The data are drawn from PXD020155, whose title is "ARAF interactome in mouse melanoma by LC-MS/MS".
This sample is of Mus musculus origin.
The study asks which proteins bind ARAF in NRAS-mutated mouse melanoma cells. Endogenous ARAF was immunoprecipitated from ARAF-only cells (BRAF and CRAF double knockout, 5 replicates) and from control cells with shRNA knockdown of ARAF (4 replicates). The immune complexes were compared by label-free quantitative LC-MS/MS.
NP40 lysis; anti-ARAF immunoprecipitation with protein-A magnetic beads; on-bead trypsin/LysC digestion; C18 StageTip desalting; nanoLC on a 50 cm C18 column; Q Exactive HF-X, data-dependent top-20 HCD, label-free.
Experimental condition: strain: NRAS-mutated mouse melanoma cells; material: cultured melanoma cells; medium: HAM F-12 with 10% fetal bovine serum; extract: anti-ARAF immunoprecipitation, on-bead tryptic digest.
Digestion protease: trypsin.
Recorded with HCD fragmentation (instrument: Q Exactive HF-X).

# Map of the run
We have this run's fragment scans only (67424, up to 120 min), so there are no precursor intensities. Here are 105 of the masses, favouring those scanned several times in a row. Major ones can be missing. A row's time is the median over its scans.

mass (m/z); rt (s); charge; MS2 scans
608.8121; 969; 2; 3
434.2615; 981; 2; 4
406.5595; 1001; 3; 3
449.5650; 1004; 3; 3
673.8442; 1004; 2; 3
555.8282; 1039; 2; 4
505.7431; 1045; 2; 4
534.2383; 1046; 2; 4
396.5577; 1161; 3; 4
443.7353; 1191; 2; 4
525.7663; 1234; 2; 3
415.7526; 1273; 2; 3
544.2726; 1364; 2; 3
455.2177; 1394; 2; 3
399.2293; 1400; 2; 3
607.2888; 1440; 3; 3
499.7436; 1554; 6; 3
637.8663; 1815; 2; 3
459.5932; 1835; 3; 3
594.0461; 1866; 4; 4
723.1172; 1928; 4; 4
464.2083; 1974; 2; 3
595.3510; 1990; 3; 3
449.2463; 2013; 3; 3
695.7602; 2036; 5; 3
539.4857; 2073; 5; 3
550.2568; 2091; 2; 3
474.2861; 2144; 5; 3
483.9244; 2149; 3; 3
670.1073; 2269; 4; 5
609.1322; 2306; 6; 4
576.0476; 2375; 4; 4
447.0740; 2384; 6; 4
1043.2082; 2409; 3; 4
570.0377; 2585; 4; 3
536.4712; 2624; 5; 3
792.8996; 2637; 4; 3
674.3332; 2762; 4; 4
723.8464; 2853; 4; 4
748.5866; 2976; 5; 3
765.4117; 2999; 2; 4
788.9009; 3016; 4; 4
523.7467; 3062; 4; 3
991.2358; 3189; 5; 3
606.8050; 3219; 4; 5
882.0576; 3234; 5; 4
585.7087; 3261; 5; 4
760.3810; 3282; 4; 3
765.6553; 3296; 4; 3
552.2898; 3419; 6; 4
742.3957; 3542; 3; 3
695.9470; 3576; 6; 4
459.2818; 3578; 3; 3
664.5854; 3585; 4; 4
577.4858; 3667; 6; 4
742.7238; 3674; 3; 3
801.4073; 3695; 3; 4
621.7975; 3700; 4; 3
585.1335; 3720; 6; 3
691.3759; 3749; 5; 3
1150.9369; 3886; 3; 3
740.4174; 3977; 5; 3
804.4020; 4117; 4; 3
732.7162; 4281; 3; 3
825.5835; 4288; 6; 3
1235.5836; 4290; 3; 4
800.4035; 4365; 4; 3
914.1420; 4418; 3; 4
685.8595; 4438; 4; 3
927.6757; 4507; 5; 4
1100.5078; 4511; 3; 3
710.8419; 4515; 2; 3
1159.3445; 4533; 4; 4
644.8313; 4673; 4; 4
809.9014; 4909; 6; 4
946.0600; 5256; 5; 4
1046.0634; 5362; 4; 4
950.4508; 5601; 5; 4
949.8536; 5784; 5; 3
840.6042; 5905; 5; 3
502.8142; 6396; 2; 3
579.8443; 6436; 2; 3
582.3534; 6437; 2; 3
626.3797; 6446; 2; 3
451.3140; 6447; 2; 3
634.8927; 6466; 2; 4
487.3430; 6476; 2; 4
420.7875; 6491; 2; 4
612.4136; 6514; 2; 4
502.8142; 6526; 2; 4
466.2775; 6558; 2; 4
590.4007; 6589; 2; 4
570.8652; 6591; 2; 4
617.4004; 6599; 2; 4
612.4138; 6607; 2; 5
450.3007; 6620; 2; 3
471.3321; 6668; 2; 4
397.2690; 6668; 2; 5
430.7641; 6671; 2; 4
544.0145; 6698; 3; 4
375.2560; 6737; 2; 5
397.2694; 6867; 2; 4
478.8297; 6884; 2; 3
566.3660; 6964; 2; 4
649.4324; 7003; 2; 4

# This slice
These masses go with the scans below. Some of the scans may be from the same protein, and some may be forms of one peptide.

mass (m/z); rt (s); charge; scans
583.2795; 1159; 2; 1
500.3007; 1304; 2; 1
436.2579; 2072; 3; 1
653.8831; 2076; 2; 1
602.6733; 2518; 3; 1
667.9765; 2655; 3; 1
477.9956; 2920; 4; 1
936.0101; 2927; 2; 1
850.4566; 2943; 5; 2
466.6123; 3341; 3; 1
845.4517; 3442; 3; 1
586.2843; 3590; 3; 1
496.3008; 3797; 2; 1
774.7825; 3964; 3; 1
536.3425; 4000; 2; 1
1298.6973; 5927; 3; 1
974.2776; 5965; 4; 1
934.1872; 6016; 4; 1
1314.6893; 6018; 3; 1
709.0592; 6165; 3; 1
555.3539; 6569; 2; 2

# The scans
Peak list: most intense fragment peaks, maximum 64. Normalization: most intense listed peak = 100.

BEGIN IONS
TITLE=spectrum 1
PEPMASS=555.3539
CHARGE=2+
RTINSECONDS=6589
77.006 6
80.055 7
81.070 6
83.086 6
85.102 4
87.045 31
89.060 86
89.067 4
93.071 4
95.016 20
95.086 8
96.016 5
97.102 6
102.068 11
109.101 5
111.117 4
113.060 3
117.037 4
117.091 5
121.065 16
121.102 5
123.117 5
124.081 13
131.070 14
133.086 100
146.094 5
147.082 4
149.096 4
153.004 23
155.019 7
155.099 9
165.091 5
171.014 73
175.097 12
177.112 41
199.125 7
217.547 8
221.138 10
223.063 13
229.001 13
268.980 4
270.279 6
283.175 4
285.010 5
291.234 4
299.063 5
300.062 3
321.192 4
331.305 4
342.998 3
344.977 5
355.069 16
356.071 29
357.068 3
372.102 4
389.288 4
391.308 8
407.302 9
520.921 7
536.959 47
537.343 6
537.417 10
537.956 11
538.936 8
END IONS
Proposed peptides: unassigned

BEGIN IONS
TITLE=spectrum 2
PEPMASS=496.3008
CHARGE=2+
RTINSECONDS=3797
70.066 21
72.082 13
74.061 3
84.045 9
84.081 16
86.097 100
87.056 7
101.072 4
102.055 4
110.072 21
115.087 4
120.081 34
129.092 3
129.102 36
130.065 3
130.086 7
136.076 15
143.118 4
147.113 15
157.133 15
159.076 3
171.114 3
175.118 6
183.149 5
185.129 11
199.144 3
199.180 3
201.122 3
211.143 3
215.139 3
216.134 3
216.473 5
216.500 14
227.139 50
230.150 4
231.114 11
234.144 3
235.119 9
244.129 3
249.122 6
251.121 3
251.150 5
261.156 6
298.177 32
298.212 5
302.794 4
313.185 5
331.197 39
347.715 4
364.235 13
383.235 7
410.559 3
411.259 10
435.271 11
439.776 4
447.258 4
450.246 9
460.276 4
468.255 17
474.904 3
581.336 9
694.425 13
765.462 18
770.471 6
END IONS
Proposed peptides:
1. (ac)-ALALIHPSK (99%)
Protein: Zinc finger and SCAN domain-containing protein 26 (Zscan26, Q5RJ54)
Identified fragments:
  70.066 imm(P)
  84.081 imm(K-NH3)
  86.097 imm(L/I)
  110.072 imm(H)
  129.102 y1-H2O+
  130.086 y1-NH3+
  147.113 y1+
  157.133 LA-CO internal
  185.129 LA internal
  199.144 a2+
  216.134 y2-H2O+
  227.139 b2+
  234.144 y2+
  235.119 HP internal
  251.150 IH internal
  298.177 b3+
  298.212 LAL internal
  313.185 y3-H2O+
  331.197 y3+
  347.715 y6++
  364.235 LIH internal
  383.235 y7++
  411.259 b4+
  435.271 ALIH internal
  439.776 y8++
  450.246 y4-H2O+
  468.255 y4+
  581.336 y5+
  694.425 y6+
  765.462 y7+

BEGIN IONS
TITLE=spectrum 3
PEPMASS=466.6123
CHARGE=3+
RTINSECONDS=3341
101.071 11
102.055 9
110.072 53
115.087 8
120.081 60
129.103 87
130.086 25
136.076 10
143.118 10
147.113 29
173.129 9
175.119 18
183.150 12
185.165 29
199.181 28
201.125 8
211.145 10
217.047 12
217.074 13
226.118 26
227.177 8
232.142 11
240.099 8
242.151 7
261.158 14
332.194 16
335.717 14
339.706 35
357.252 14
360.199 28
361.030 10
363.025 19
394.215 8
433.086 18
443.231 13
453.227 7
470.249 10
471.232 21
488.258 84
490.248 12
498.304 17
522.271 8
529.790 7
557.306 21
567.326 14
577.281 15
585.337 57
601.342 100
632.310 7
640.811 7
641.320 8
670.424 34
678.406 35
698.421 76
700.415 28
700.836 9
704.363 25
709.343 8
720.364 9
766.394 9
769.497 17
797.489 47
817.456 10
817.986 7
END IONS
Proposed peptides:
1. LRLDSIVIQQGR (99%)
Protein: SWI/SNF-related matrix-associated actin-dependent regulator of chromatin subfamily A member 5 (Smarca5, Q91ZW3) (or a close relative)
Identified fragments:
  101.071 imm(Q)
  175.119 y1+
  232.142 y2+
  360.199 y3+
  470.249 y4-H2O+
  471.232 y4-NH3+
  488.258 y4+
  498.304 b4+
  567.326 b5-H2O+
  585.337 b5+
  601.342 y5+
  670.424 a6+
  698.421 b6+
  700.415 y6+
  769.497 a7+
  797.489 b7+

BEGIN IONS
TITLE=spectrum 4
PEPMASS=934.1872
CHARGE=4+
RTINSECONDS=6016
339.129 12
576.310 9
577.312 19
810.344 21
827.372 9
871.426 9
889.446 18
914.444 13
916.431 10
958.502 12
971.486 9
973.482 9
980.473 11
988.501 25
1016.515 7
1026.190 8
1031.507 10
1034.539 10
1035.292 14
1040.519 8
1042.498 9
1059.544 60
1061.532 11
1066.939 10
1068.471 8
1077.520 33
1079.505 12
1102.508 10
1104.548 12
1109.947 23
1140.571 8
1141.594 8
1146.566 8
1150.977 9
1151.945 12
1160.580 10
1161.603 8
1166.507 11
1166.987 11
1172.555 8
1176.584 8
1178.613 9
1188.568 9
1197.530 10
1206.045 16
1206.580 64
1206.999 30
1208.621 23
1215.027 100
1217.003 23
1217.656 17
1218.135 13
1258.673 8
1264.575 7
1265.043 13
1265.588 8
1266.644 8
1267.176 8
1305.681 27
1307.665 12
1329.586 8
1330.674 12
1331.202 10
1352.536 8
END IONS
Proposed peptides:
1. KIGYNPDTVAFVPISGWNGDNMLEPSANMPWFK and a potassium ion in place of a proton (+37.956 Da), position not fixed by the fragments (40%)
Protein: Elongation factor 1-alpha 1 (Eef1a1, P10126), if the peptide is right
Identified fragments:
  576.310 b5+
  577.312 y4+
  871.426 b8-H2O+
  889.446 b8+
  971.486 b9-NH3+
  980.473 y8+
  988.501 b9+
  1059.544 b10+
  1077.520 y9+
  1109.947 y19++
  1166.507 y20++
  1188.568 y10-H2O+
  1206.045 y21-H2O++
  1206.580 y10+
  1215.027 y21++
  1264.575 b23++
  1305.681 b12+
  1329.586 y23-NH3++

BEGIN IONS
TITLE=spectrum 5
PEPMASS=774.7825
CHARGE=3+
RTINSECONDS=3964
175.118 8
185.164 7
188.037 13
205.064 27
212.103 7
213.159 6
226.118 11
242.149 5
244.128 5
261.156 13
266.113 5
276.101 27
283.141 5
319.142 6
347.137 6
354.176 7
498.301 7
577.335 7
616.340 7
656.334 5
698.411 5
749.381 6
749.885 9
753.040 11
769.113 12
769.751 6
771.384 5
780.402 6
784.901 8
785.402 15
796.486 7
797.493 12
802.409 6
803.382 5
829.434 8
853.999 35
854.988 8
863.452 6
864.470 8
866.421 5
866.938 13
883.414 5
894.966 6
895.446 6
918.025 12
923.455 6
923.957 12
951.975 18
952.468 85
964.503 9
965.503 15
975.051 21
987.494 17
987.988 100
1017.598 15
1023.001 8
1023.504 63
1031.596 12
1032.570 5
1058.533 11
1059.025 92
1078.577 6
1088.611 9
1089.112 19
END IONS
Compared with scan 3, the neutral mass is about 924.51 Da heavier. Shared peaks include that scan's b4+, b6+ and b7+.
Proposed peptides:
1. LRLDSIVIQQGRLVDQNLNK (90%)
Protein: SWI/SNF-related matrix-associated actin-dependent regulator of chromatin subfamily A member 5 (Smarca5, Q91ZW3)
Identified fragments:
  244.128 y2-NH3+
  261.156 y2+
  498.301 b4+
  616.340 y5+
  698.411 b6+
  769.113 prec-NH3+++
  796.486 b14++
  797.493 b7+
  853.999 b15++
  918.025 b16++
  975.051 b17++
  1031.596 b18++
  1088.611 b19++
  1089.112 b19++ iso1

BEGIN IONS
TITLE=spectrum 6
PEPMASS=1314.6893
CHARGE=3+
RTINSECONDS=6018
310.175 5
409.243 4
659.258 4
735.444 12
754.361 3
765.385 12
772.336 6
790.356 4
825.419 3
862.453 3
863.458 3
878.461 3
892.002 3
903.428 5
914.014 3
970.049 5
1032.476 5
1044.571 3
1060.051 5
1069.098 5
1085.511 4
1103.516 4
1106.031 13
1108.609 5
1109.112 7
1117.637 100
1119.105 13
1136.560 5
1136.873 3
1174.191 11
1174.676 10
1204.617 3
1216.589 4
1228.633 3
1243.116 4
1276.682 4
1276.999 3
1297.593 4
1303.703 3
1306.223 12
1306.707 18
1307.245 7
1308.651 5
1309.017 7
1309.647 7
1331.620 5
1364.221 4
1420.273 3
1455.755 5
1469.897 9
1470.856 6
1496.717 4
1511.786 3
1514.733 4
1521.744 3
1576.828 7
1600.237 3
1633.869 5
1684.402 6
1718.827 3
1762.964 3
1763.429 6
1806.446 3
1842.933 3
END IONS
Proposed peptides:
1. DGSASGTTLLEALDC(triox)ILPPTRPTDKPLRLPLQDVYK (40%)
Protein: Elongation factor 1-alpha 1 (Eef1a1, P10126), if the peptide is right
Identified fragments:
  310.175 y2+
  409.243 y3+
  659.258 b8-H2O+
  735.444 y12++
  772.336 b9-H2O+
  790.356 b9+
  862.453 y7+
  863.458 y7+ iso1
  892.002 y15++
  903.428 b10+
  970.049 y16++
  1032.476 b11+
  1069.098 y18++
  1085.511 b12-H2O+
  1103.516 b12+
  1108.609 y19-H2O++
  1109.112 y19-NH3++
  1117.637 y19++
  1174.191 y20++
  1216.589 b13+
  1306.223 y22++
  1309.017 prec-NH3+++
  1331.620 b14+
  1420.273 y24++
  1455.755 y25++
  1469.897 y12+
  1511.786 y26-NH3++
  1576.828 y27++
  1762.964 y31++
  1806.446 y32++

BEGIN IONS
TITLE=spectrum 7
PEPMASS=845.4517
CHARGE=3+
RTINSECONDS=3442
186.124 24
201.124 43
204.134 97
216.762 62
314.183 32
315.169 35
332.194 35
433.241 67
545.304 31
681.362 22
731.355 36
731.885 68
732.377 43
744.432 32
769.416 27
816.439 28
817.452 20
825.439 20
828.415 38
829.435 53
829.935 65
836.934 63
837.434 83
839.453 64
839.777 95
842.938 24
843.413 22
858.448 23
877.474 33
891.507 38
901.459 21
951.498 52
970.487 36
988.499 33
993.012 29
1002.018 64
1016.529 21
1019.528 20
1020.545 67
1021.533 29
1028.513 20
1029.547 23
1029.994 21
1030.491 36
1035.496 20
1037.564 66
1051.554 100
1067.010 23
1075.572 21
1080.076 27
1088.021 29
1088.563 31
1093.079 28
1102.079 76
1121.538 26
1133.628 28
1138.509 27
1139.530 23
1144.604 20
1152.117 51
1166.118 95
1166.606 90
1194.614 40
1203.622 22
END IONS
Proposed peptides:
1. VERLTMQVSSLQREPFTVTQGK (90%)
Protein: Protein DEK (Dek, Q7TNV0)
Identified fragments:
  186.124 y2-H2O+
  201.124 a2+
  204.134 y2+
  314.183 y3-H2O+
  315.169 y3-NH3+
  332.194 y3+
  433.241 y4+
  769.416 y20+++
  829.435 b14++
  829.935 y15-H2O++
  839.453 prec-H2O+++
  839.777 prec-NH3+++
  858.448 b7+
  877.474 y8+
  951.498 b16++
  988.499 y9-H2O+
  993.012 b17-H2O++
  1002.018 b17++
  1051.554 b18++
  1075.572 y19++
  1093.079 b19-H2O++
  1102.079 b19++
  1144.604 y10-H2O+
  1166.118 b20++
  1194.614 b21++

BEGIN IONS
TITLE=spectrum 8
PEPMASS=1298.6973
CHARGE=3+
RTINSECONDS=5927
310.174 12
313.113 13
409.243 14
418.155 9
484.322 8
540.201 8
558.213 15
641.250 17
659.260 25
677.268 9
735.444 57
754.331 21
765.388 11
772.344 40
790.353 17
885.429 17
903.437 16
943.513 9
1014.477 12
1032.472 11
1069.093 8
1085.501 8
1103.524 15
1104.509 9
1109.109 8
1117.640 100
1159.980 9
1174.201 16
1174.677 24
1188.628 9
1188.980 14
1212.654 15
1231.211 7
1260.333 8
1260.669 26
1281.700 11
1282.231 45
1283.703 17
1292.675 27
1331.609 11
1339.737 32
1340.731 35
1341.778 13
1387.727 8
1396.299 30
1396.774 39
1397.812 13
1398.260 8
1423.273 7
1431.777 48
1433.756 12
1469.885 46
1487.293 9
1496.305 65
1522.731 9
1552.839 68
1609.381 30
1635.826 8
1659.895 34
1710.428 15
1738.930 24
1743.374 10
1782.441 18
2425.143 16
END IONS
Proposed peptides:
1. DGSASGTTLLEALDCILPPTRPTDKPLRLPLQDVYK (90%)
Protein: Elongation factor 1-alpha 1 (Eef1a1, P10126)
Identified fragments:
  310.174 y2+
  313.113 b4-H2O+
  409.243 y3+
  418.155 b5+
  558.213 b7-H2O+
  659.260 b8-H2O+
  677.268 b8+
  735.444 y12++
  772.344 b9-H2O+
  790.353 b9+
  885.429 b10-H2O+
  903.437 b10+
  1014.477 b11-H2O+
  1032.472 b11+
  1069.093 y18++
  1085.501 b12-H2O+
  1103.524 b12+
  1109.109 y19-NH3++
  1117.640 y19++
  1174.201 y20++
  1282.231 y22++
  1292.675 prec-H2O+++
  1331.609 b14+
  1339.737 y23++
  1341.778 y11+
  1396.299 y24++
  1423.273 y25-NH3++
  1431.777 y25++
  1469.885 y12+
  1487.293 y26-H2O++
  1496.305 y26++
  1552.839 y27++
  1609.381 y28++
  1659.895 y29++
  1710.428 y30++
  1738.930 y31++
  1743.374 b33++
  1782.441 y32++
  2425.143 b24+

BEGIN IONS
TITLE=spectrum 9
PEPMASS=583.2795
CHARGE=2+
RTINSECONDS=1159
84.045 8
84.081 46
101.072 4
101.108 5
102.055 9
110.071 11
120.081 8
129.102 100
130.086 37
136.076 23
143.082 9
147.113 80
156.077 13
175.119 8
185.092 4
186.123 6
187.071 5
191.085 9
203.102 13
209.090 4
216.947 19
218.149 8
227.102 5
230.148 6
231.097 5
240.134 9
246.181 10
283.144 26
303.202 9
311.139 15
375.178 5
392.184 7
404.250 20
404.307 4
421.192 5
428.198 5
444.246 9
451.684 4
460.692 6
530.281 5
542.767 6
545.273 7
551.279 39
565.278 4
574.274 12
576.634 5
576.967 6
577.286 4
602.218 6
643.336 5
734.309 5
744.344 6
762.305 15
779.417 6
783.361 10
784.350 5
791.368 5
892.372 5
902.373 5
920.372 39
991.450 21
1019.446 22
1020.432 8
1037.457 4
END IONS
Proposed peptides:
1. SMREEETGVK (99%)
Protein: Interferon-activable protein 211 (Ifi211, P0DOV1)
Identified fragments:
  84.045 imm(E-H2O)
  84.081 imm(K-NH3)
  101.108 imm(K)
  102.055 imm(E)
  129.102 y1-H2O+
  130.086 y1-NH3+
  147.113 y1+
  191.085 a2+
  246.181 y2+
  303.202 y3+
  375.178 b3+
  404.250 y4+
  451.684 b8-H2O++
  460.692 b8++
  574.274 prec-H2O++
  734.309 a6+
  762.305 b6+
  791.368 y7+
  902.373 b8-H2O+
  920.372 b8+
  991.450 a9+
  1019.446 b9+

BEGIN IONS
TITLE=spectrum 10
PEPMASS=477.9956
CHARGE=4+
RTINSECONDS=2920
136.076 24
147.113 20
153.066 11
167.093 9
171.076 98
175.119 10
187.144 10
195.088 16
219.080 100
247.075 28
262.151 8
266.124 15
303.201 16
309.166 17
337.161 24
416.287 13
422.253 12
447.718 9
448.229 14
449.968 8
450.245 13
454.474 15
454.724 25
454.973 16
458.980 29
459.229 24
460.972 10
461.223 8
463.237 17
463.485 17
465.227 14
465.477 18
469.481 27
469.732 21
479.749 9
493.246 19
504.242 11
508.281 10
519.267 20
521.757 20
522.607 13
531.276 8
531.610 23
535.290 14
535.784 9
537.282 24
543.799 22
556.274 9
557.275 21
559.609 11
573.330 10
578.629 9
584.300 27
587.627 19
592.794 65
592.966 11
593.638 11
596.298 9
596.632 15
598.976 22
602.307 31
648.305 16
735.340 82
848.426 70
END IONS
Proposed peptides: no reliable match

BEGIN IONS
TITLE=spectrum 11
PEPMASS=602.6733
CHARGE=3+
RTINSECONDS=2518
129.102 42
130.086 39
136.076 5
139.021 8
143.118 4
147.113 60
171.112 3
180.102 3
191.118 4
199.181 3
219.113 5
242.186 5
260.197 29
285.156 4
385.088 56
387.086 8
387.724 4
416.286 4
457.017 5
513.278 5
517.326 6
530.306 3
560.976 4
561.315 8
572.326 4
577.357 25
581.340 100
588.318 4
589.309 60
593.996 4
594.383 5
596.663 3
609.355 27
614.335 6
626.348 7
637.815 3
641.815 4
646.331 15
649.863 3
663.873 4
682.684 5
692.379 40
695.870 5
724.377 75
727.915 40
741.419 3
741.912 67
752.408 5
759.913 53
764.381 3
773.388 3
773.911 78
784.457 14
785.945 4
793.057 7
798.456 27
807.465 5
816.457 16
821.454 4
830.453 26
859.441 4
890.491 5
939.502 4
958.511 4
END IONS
Proposed peptides:
1. FAVRDM(ox)RQTVAVGVIK (90%)
Protein: Elongation factor 1-alpha 1 (Eef1a1, P10126) (or a close relative)
Identified fragments:
  129.102 y1-H2O+
  130.086 y1-NH3+
  143.118 AV-CO internal
  147.113 y1+
  171.112 AV internal
  191.118 a2+
  219.113 b2+
  242.186 y2-H2O+
  260.197 y2+
  416.286 y4+
  561.315 a5+
  577.357 y11-CH4SO++
  581.340 prec-CH4SO+++
  589.309 b5+
  609.355 y11++
  637.815 b11-NH3++
  646.331 b11++
  695.870 b12++
  724.377 b13++
  773.911 b14++
  785.945 y14-NH3++
  821.454 b15-H2O++
  830.453 b15++

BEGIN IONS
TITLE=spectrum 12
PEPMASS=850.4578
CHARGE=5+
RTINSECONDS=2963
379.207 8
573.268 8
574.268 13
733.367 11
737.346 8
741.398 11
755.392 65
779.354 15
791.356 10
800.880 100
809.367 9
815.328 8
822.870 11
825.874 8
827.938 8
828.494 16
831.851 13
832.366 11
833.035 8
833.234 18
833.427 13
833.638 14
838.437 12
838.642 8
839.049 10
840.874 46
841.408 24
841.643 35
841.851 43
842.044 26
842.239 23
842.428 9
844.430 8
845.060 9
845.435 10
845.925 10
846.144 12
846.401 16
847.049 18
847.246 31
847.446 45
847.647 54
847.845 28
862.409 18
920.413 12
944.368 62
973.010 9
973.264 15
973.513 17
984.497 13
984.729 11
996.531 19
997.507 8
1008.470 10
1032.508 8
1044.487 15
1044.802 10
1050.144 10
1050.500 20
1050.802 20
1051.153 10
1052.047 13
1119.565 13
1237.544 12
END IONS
Proposed peptides: no peptide assigned

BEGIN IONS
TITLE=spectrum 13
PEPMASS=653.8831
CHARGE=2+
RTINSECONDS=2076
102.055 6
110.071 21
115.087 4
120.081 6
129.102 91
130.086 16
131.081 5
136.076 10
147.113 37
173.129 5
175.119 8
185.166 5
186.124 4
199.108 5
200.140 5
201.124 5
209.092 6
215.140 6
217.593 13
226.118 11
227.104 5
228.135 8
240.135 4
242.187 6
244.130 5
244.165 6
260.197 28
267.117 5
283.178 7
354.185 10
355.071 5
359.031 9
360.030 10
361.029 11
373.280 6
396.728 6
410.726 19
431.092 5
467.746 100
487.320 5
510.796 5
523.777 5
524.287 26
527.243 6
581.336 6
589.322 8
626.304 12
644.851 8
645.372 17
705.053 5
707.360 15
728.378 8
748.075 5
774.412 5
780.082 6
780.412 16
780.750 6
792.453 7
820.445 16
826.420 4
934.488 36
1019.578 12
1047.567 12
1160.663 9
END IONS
Proposed peptides:
1. HRAAEAAINILK (90%)
Protein: Interferon-inducible double-stranded RNA-dependent protein kinase activator A (Prkra, Q9WTX2)
Identified fragments:
  102.055 imm(E)
  110.071 imm(H)
  129.102 y1-H2O+
  130.086 y1-NH3+
  147.113 y1+
  200.140 IN-CO internal
  228.135 IN internal
  242.187 y2-H2O+
  260.197 y2+
  354.185 b7++
  373.280 y3+
  410.726 b8++
  467.746 b9++
  487.320 y4+
  524.287 b10++
  645.372 prec-NH3++
  707.360 b7+
  820.445 b8+
  934.488 b9+
  1019.578 a10+
  1047.567 b10+
  1160.663 b11+

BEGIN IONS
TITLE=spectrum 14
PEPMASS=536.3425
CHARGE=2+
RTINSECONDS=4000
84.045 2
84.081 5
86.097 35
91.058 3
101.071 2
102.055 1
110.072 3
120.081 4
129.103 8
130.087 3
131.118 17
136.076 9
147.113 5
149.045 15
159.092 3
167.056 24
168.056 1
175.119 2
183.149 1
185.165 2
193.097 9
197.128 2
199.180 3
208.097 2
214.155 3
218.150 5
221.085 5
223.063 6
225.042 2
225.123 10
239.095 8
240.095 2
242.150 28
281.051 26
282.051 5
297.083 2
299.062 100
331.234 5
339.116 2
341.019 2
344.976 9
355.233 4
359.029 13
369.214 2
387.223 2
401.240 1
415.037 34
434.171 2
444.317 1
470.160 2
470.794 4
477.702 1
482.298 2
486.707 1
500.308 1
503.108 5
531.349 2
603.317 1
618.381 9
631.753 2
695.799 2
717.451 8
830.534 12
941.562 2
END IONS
Proposed peptides:
1. LQLVSSILAK (99%)
Protein: Probable helicase with zinc finger domain (Helz, Q6DFV5)
Identified fragments:
  84.045 imm(Q-NH3)
  84.081 imm(K-NH3)
  86.097 imm(L/I)
  101.071 imm(Q)
  129.103 y1-H2O+
  130.087 y1-NH3+
  147.113 y1+
  214.155 a2+
  218.150 y2+
  225.123 b2-NH3+
  242.150 b2+
  331.234 y3+
  355.233 b3+
  387.223 LVSS internal
  401.240 SSIL internal
  444.317 y4+
  470.794 y9-H2O++
  531.349 y5+
  618.381 y6+
  717.451 y7+
  830.534 y8+
  941.562 y9-NH3+

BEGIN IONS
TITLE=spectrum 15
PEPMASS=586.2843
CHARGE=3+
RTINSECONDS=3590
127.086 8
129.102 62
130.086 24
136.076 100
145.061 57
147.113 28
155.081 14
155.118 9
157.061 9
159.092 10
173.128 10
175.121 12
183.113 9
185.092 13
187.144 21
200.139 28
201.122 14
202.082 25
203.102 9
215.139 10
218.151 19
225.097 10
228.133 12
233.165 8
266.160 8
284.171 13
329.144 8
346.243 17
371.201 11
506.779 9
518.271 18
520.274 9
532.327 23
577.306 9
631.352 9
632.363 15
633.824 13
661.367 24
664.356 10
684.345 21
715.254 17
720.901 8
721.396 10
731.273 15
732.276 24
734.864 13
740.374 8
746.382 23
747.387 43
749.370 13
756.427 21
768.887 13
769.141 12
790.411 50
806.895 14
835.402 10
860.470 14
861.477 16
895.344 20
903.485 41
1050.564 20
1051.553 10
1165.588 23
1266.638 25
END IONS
Proposed peptides:
1. SGGSTTTDFLEEWKAK (99%)
Protein: PRKC apoptosis WT1 regulator protein (Pawr, Q925B0)
Identified fragments:
  129.102 y1-H2O+
  130.086 y1-NH3+
  145.061 b2+
  147.113 y1+
  159.092 imm(W)
  200.139 y2-H2O+
  201.122 y2-NH3+
  202.082 b3+
  218.151 y2+
  346.243 y3+
  532.327 y4+
  633.824 y10++
  661.367 y5+
  684.345 y11++
  734.864 y12++
  790.411 y6+
  806.895 y14++
  835.402 y15++
  903.485 y7+
  1050.564 y8+
  1165.588 y9+
  1266.638 y10+
Looks chimeric with: KDDEENYLDLFSHK [z=3] - y2+ 284.171, y3+ 371.201, y4+ 518.271, y5+ 631.352, y6+ 746.382

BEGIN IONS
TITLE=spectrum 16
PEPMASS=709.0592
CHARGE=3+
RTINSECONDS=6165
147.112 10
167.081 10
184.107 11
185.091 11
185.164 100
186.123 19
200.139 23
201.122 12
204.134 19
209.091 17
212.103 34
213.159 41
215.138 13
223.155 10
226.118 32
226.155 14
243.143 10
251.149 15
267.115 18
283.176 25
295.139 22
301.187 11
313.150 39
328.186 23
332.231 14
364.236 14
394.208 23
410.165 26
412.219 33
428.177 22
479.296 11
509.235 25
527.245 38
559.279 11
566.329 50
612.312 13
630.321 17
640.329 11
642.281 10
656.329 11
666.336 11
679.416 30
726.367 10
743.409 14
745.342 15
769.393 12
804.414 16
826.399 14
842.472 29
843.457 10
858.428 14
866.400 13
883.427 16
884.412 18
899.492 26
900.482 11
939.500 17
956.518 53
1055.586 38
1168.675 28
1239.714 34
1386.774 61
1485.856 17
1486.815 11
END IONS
Proposed peptides:
1. VLDPNTVFALVNYISFKGK (99%)
Protein: Alpha-1-antiproteinase (SERPINA1, P34955, Bos taurus), a common contaminant
Identified fragments:
  147.112 y1+
  184.107 PN-CO internal
  185.164 a2+
  186.123 y2-H2O+
  201.122 TV internal
  204.134 y2+
  212.103 PN internal
  213.159 b2+
  295.139 PNT-H2O internal
  313.150 PNT internal
  328.186 b3+
  332.231 y3+
  412.219 PNTV internal
  428.177 DPNT internal
  479.296 y4+
  566.329 y5+
  630.321 PNTVFA internal
  640.329 b6+
  679.416 y6+
  842.472 y7+
  899.492 y16++
  939.500 b9-H2O+
  956.518 y8+
  1055.586 y9+
  1168.675 y10+
  1239.714 y11+
  1386.774 y12+
  1485.856 y13+

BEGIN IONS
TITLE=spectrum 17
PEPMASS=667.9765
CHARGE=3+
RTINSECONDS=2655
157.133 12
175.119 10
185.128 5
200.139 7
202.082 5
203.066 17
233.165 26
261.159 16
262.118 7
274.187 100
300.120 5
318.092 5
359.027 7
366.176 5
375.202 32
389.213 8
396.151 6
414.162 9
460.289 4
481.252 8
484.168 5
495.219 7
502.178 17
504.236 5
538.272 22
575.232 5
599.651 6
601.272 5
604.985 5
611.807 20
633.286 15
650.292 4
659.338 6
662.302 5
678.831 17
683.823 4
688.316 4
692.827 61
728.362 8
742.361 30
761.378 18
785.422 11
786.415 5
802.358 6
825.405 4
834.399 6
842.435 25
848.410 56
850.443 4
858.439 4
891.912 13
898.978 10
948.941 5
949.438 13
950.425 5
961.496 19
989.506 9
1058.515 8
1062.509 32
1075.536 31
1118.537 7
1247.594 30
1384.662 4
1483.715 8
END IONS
Proposed peptides:
1. ALVRESEGFEEHVPSDNS (99%)
Protein: Protein yippee-like 5 (Ypel5, P62700)
Identified fragments:
  157.133 a2+
  185.128 b2+
  202.082 y2-H2O+
  203.066 y2-NH3+
  300.120 PSD internal
  318.092 y3-NH3+
  366.176 EHV internal
  396.151 EEH internal
  414.162 PSDN internal
  495.219 EEHV internal
  502.178 y5-NH3+
  662.302 prec-NH3+++
  683.823 b12-H2O++
  692.827 b12++
  742.361 b13++
  785.422 b7+
  825.405 b8-NH3+
  834.399 b15++
  842.435 b8+
  891.912 b16++
  948.941 b17++
  989.506 b9+
  1118.537 b10+
  1247.594 b11+
  1384.662 b12+
  1483.715 b13+
Looks chimeric with: LFNLSKEDDVR [z=2] - y1+ 175.119, b2+ 261.159, y2+ 274.187, b3+ 375.202, y3+ 389.213, y5+ 633.286, y6+ 761.378, y7+ 848.410, y8+ 961.496, b9+ 1062.509, y9+ 1075.536

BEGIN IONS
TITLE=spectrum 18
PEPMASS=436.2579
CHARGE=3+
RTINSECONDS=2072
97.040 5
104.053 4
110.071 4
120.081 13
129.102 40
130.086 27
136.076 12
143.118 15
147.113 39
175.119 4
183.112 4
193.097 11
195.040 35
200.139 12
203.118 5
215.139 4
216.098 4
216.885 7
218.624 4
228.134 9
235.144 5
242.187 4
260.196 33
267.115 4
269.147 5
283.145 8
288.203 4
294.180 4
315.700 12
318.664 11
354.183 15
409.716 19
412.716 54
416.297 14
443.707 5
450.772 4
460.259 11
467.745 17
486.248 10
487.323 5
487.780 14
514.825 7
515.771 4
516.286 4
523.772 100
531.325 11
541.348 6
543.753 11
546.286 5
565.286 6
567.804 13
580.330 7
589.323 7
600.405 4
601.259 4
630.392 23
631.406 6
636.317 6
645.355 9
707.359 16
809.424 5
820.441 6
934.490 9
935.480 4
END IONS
The same neutral mass as scan 13, in a different charge state and at about the same time. The peaks in common include that scan's b7+, b7++, b8+, b9+, b9++, y1+, y2+ and y4+.
Proposed peptides:
1. HRAAEAAINILK (99%)
Protein: Interferon-inducible double-stranded RNA-dependent protein kinase activator A (Prkra, Q9WTX2)
Identified fragments:
  110.071 imm(H)
  129.102 y1-H2O+
  130.086 y1-NH3+
  147.113 y1+
  218.624 b4++
  242.187 y2-H2O+
  260.196 y2+
  283.145 b5++
  318.664 b6++
  354.183 b7++
  467.745 b9++
  487.323 y4+
  515.771 b10-NH3++
  565.286 b5+
  600.405 y5+
  636.317 b6+
  707.359 b7+
  820.441 b8+
  934.490 b9+

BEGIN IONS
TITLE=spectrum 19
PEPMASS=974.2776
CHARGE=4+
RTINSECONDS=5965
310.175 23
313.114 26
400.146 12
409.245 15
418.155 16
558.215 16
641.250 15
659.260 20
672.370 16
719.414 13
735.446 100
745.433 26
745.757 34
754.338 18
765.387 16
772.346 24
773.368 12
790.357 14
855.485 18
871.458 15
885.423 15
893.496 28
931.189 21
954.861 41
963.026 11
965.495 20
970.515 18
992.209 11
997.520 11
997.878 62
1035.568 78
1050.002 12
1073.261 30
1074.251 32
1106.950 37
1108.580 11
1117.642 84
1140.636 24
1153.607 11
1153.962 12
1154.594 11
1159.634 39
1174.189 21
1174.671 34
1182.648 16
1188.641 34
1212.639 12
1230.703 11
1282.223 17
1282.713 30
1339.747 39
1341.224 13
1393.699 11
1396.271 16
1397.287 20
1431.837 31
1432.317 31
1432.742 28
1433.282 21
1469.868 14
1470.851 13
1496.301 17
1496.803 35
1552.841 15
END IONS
The same neutral mass as scan 8, at another charge. Shared peaks include scan 8's y12++, y19++, y20++, y22++, y23++, y24++, y26++ and y27++.
Proposed peptides:
1. DGSASGTTLLEALDCILPPTRPTDKPLRLPLQDVYK (90%)
Protein: Elongation factor 1-alpha 1 (Eef1a1, P10126)
Identified fragments:
  310.175 y2+
  313.114 b4-H2O+
  400.146 b5-H2O+
  409.245 y3+
  418.155 b5+
  558.215 b7-H2O+
  659.260 b8-H2O+
  735.446 y12++
  745.433 y19+++
  772.346 b9-H2O+
  790.357 b9+
  885.423 b10-H2O+
  893.496 y23+++
  931.189 y24+++
  954.861 y25+++
  997.878 y26+++
  1035.568 y27+++
  1073.261 y28+++
  1106.950 y29+++
  1117.642 y19++
  1140.636 y30+++
  1159.634 y31+++
  1174.189 y20++
  1188.641 y32+++
  1230.703 y21++
  1282.223 y22++
  1339.747 y23++
  1396.271 y24++
  1469.868 y12+
  1496.301 y26++
  1496.803 y26++ iso1
  1552.841 y27++

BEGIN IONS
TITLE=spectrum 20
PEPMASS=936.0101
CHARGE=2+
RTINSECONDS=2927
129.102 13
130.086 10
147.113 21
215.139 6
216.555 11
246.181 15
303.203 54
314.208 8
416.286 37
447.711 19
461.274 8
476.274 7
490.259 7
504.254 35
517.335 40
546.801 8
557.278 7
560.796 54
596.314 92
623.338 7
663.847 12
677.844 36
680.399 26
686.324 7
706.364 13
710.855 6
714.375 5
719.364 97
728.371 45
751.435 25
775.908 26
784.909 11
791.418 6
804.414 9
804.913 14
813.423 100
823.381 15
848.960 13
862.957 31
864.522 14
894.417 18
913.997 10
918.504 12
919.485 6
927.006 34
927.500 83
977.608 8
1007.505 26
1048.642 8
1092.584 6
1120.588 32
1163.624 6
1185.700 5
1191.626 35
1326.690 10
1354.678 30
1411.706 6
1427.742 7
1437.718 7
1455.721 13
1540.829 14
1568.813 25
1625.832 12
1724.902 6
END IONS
Proposed peptides:
1. NGQTREHALLAYTLGVK (99%)
Protein: Elongation factor 1-alpha 1 (Eef1a1, P10126) (or a close relative)
Identified fragments:
  129.102 y1-H2O+
  130.086 y1-NH3+
  147.113 y1+
  215.139 TL internal
  246.181 y2+
  303.203 y3+
  416.286 y4+
  447.711 b8++
  461.274 LLAY internal
  504.254 b9++
  517.335 y5+
  557.278 b5+
  560.796 b10++
  596.314 b11++
  677.844 b12++
  680.399 y6+
  686.324 b6+
  719.364 b13-H2O++
  728.371 b13++
  751.435 y7+
  775.908 b14-H2O++
  784.909 b14++
  804.414 b15-H2O++
  804.913 b15-NH3++
  813.423 b15++
  823.381 b7+
  862.957 b16++
  864.522 y8+
  894.417 b8+
  927.006 prec-H2O++
  927.500 prec-NH3++
  977.608 y9+
  1007.505 b9+
  1048.642 y10+
  1092.584 a10+
  1120.588 b10+
  1163.624 a11+
  1185.700 y11+
  1191.626 b11+
  1326.690 a12+
  1354.678 b12+
  1427.742 a13+
  1437.718 b13-H2O+
  1455.721 b13+
  1540.829 a14+
  1568.813 b14+
  1625.832 b15+
  1724.902 b16+

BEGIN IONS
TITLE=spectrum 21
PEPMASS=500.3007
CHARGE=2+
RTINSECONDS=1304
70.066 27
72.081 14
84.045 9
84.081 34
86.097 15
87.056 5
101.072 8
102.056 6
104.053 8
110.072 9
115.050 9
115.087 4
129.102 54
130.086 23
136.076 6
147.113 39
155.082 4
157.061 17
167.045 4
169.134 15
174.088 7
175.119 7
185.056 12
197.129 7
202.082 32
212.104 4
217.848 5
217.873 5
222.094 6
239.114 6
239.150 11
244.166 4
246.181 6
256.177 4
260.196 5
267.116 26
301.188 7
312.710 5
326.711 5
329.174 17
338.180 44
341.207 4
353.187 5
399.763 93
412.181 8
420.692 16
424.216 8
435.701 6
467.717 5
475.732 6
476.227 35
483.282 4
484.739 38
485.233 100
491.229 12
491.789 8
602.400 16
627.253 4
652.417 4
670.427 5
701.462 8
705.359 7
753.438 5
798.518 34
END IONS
Proposed peptides:
1. SNPVVRTVK (99%)
Protein: NADH-cytochrome b5 reductase 3 (Cyb5r3, Q9DCN2)
Identified fragments:
  70.066 imm(P)
  72.081 imm(V)
  84.081 imm(K-NH3)
  87.056 imm(N)
  129.102 y1-H2O+
  130.086 y1-NH3+
  147.113 y1+
  174.088 a2+
  185.056 b2-NH3+
  202.082 b2+
  246.181 y2+
  399.763 y7++
  491.789 prec-NH3++
  602.400 y5+
  652.417 PVVRTV internal
  701.462 y6+
  798.518 y7+

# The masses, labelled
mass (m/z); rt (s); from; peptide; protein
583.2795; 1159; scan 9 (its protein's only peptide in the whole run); SMREEETGVK; Ifi211 (rests on one peptide)
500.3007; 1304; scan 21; SNPVVRTVK; Cyb5r3
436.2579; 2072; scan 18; HRAAEAAINILK; Prkra
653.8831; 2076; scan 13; HRAAEAAINILK; Prkra
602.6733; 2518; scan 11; FAVRDM(ox)RQTVAVGVIK; Eef1a1 (or a close relative)
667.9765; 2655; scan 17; ALVRESEGFEEHVPSDNS; Ypel5
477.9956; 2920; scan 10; unassigned; -
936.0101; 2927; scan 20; NGQTREHALLAYTLGVK; Eef1a1 (or a close relative)
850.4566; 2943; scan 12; unassigned; -
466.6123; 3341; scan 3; LRLDSIVIQQGR; Smarca5 (or a close relative)
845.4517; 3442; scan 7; VERLTMQVSSLQREPFTVTQGK; Dek
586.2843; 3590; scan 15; SGGSTTTDFLEEWKAK; Pawr
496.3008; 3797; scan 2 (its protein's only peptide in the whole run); (ac)-ALALIHPSK; Zscan26 (rests on one peptide)
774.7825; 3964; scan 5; LRLDSIVIQQGRLVDQNLNK; Smarca5
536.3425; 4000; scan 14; LQLVSSILAK; Helz
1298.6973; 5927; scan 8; DGSASGTTLLEALDCILPPTRPTDKPLRLPLQDVYK; Eef1a1
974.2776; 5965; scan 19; DGSASGTTLLEALDCILPPTRPTDKPLRLPLQDVYK; Eef1a1
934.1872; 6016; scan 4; KIGYNPDTVAFVPISGWNGDNMLEPSANMPWFK + a potassium ion in place of a proton (+37.956 Da) (site open) (only a guess); Eef1a1, if the peptide is right
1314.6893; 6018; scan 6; DGSASGTTLLEALDC(triox)ILPPTRPTDKPLRLPLQDVYK (only a guess); Eef1a1, if the peptide is right
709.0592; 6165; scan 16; VLDPNTVFALVNYISFKGK; SERPINA1 of Bos taurus, a contaminant
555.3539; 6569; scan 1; unassigned; -

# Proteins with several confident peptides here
- Scans 3 and 5: 2 peptides of SWI/SNF-related matrix-associated actin-dependent regulator of chromatin subfamily A member 5 (Smarca5, Q91ZW3). These scans cover residues 624-643 of its 1051 residues. 1 of the peptides could also come from a close relative.
- Scans 8, 11, 19 and 20: 3 peptides of Elongation factor 1-alpha 1 (Eef1a1, P10126). These scans cover residues 130-146, 220-255 and 424-439 of its 462 residues. 2 of the peptides could also come from a close relative. Scans 4 and 6 may belong here too.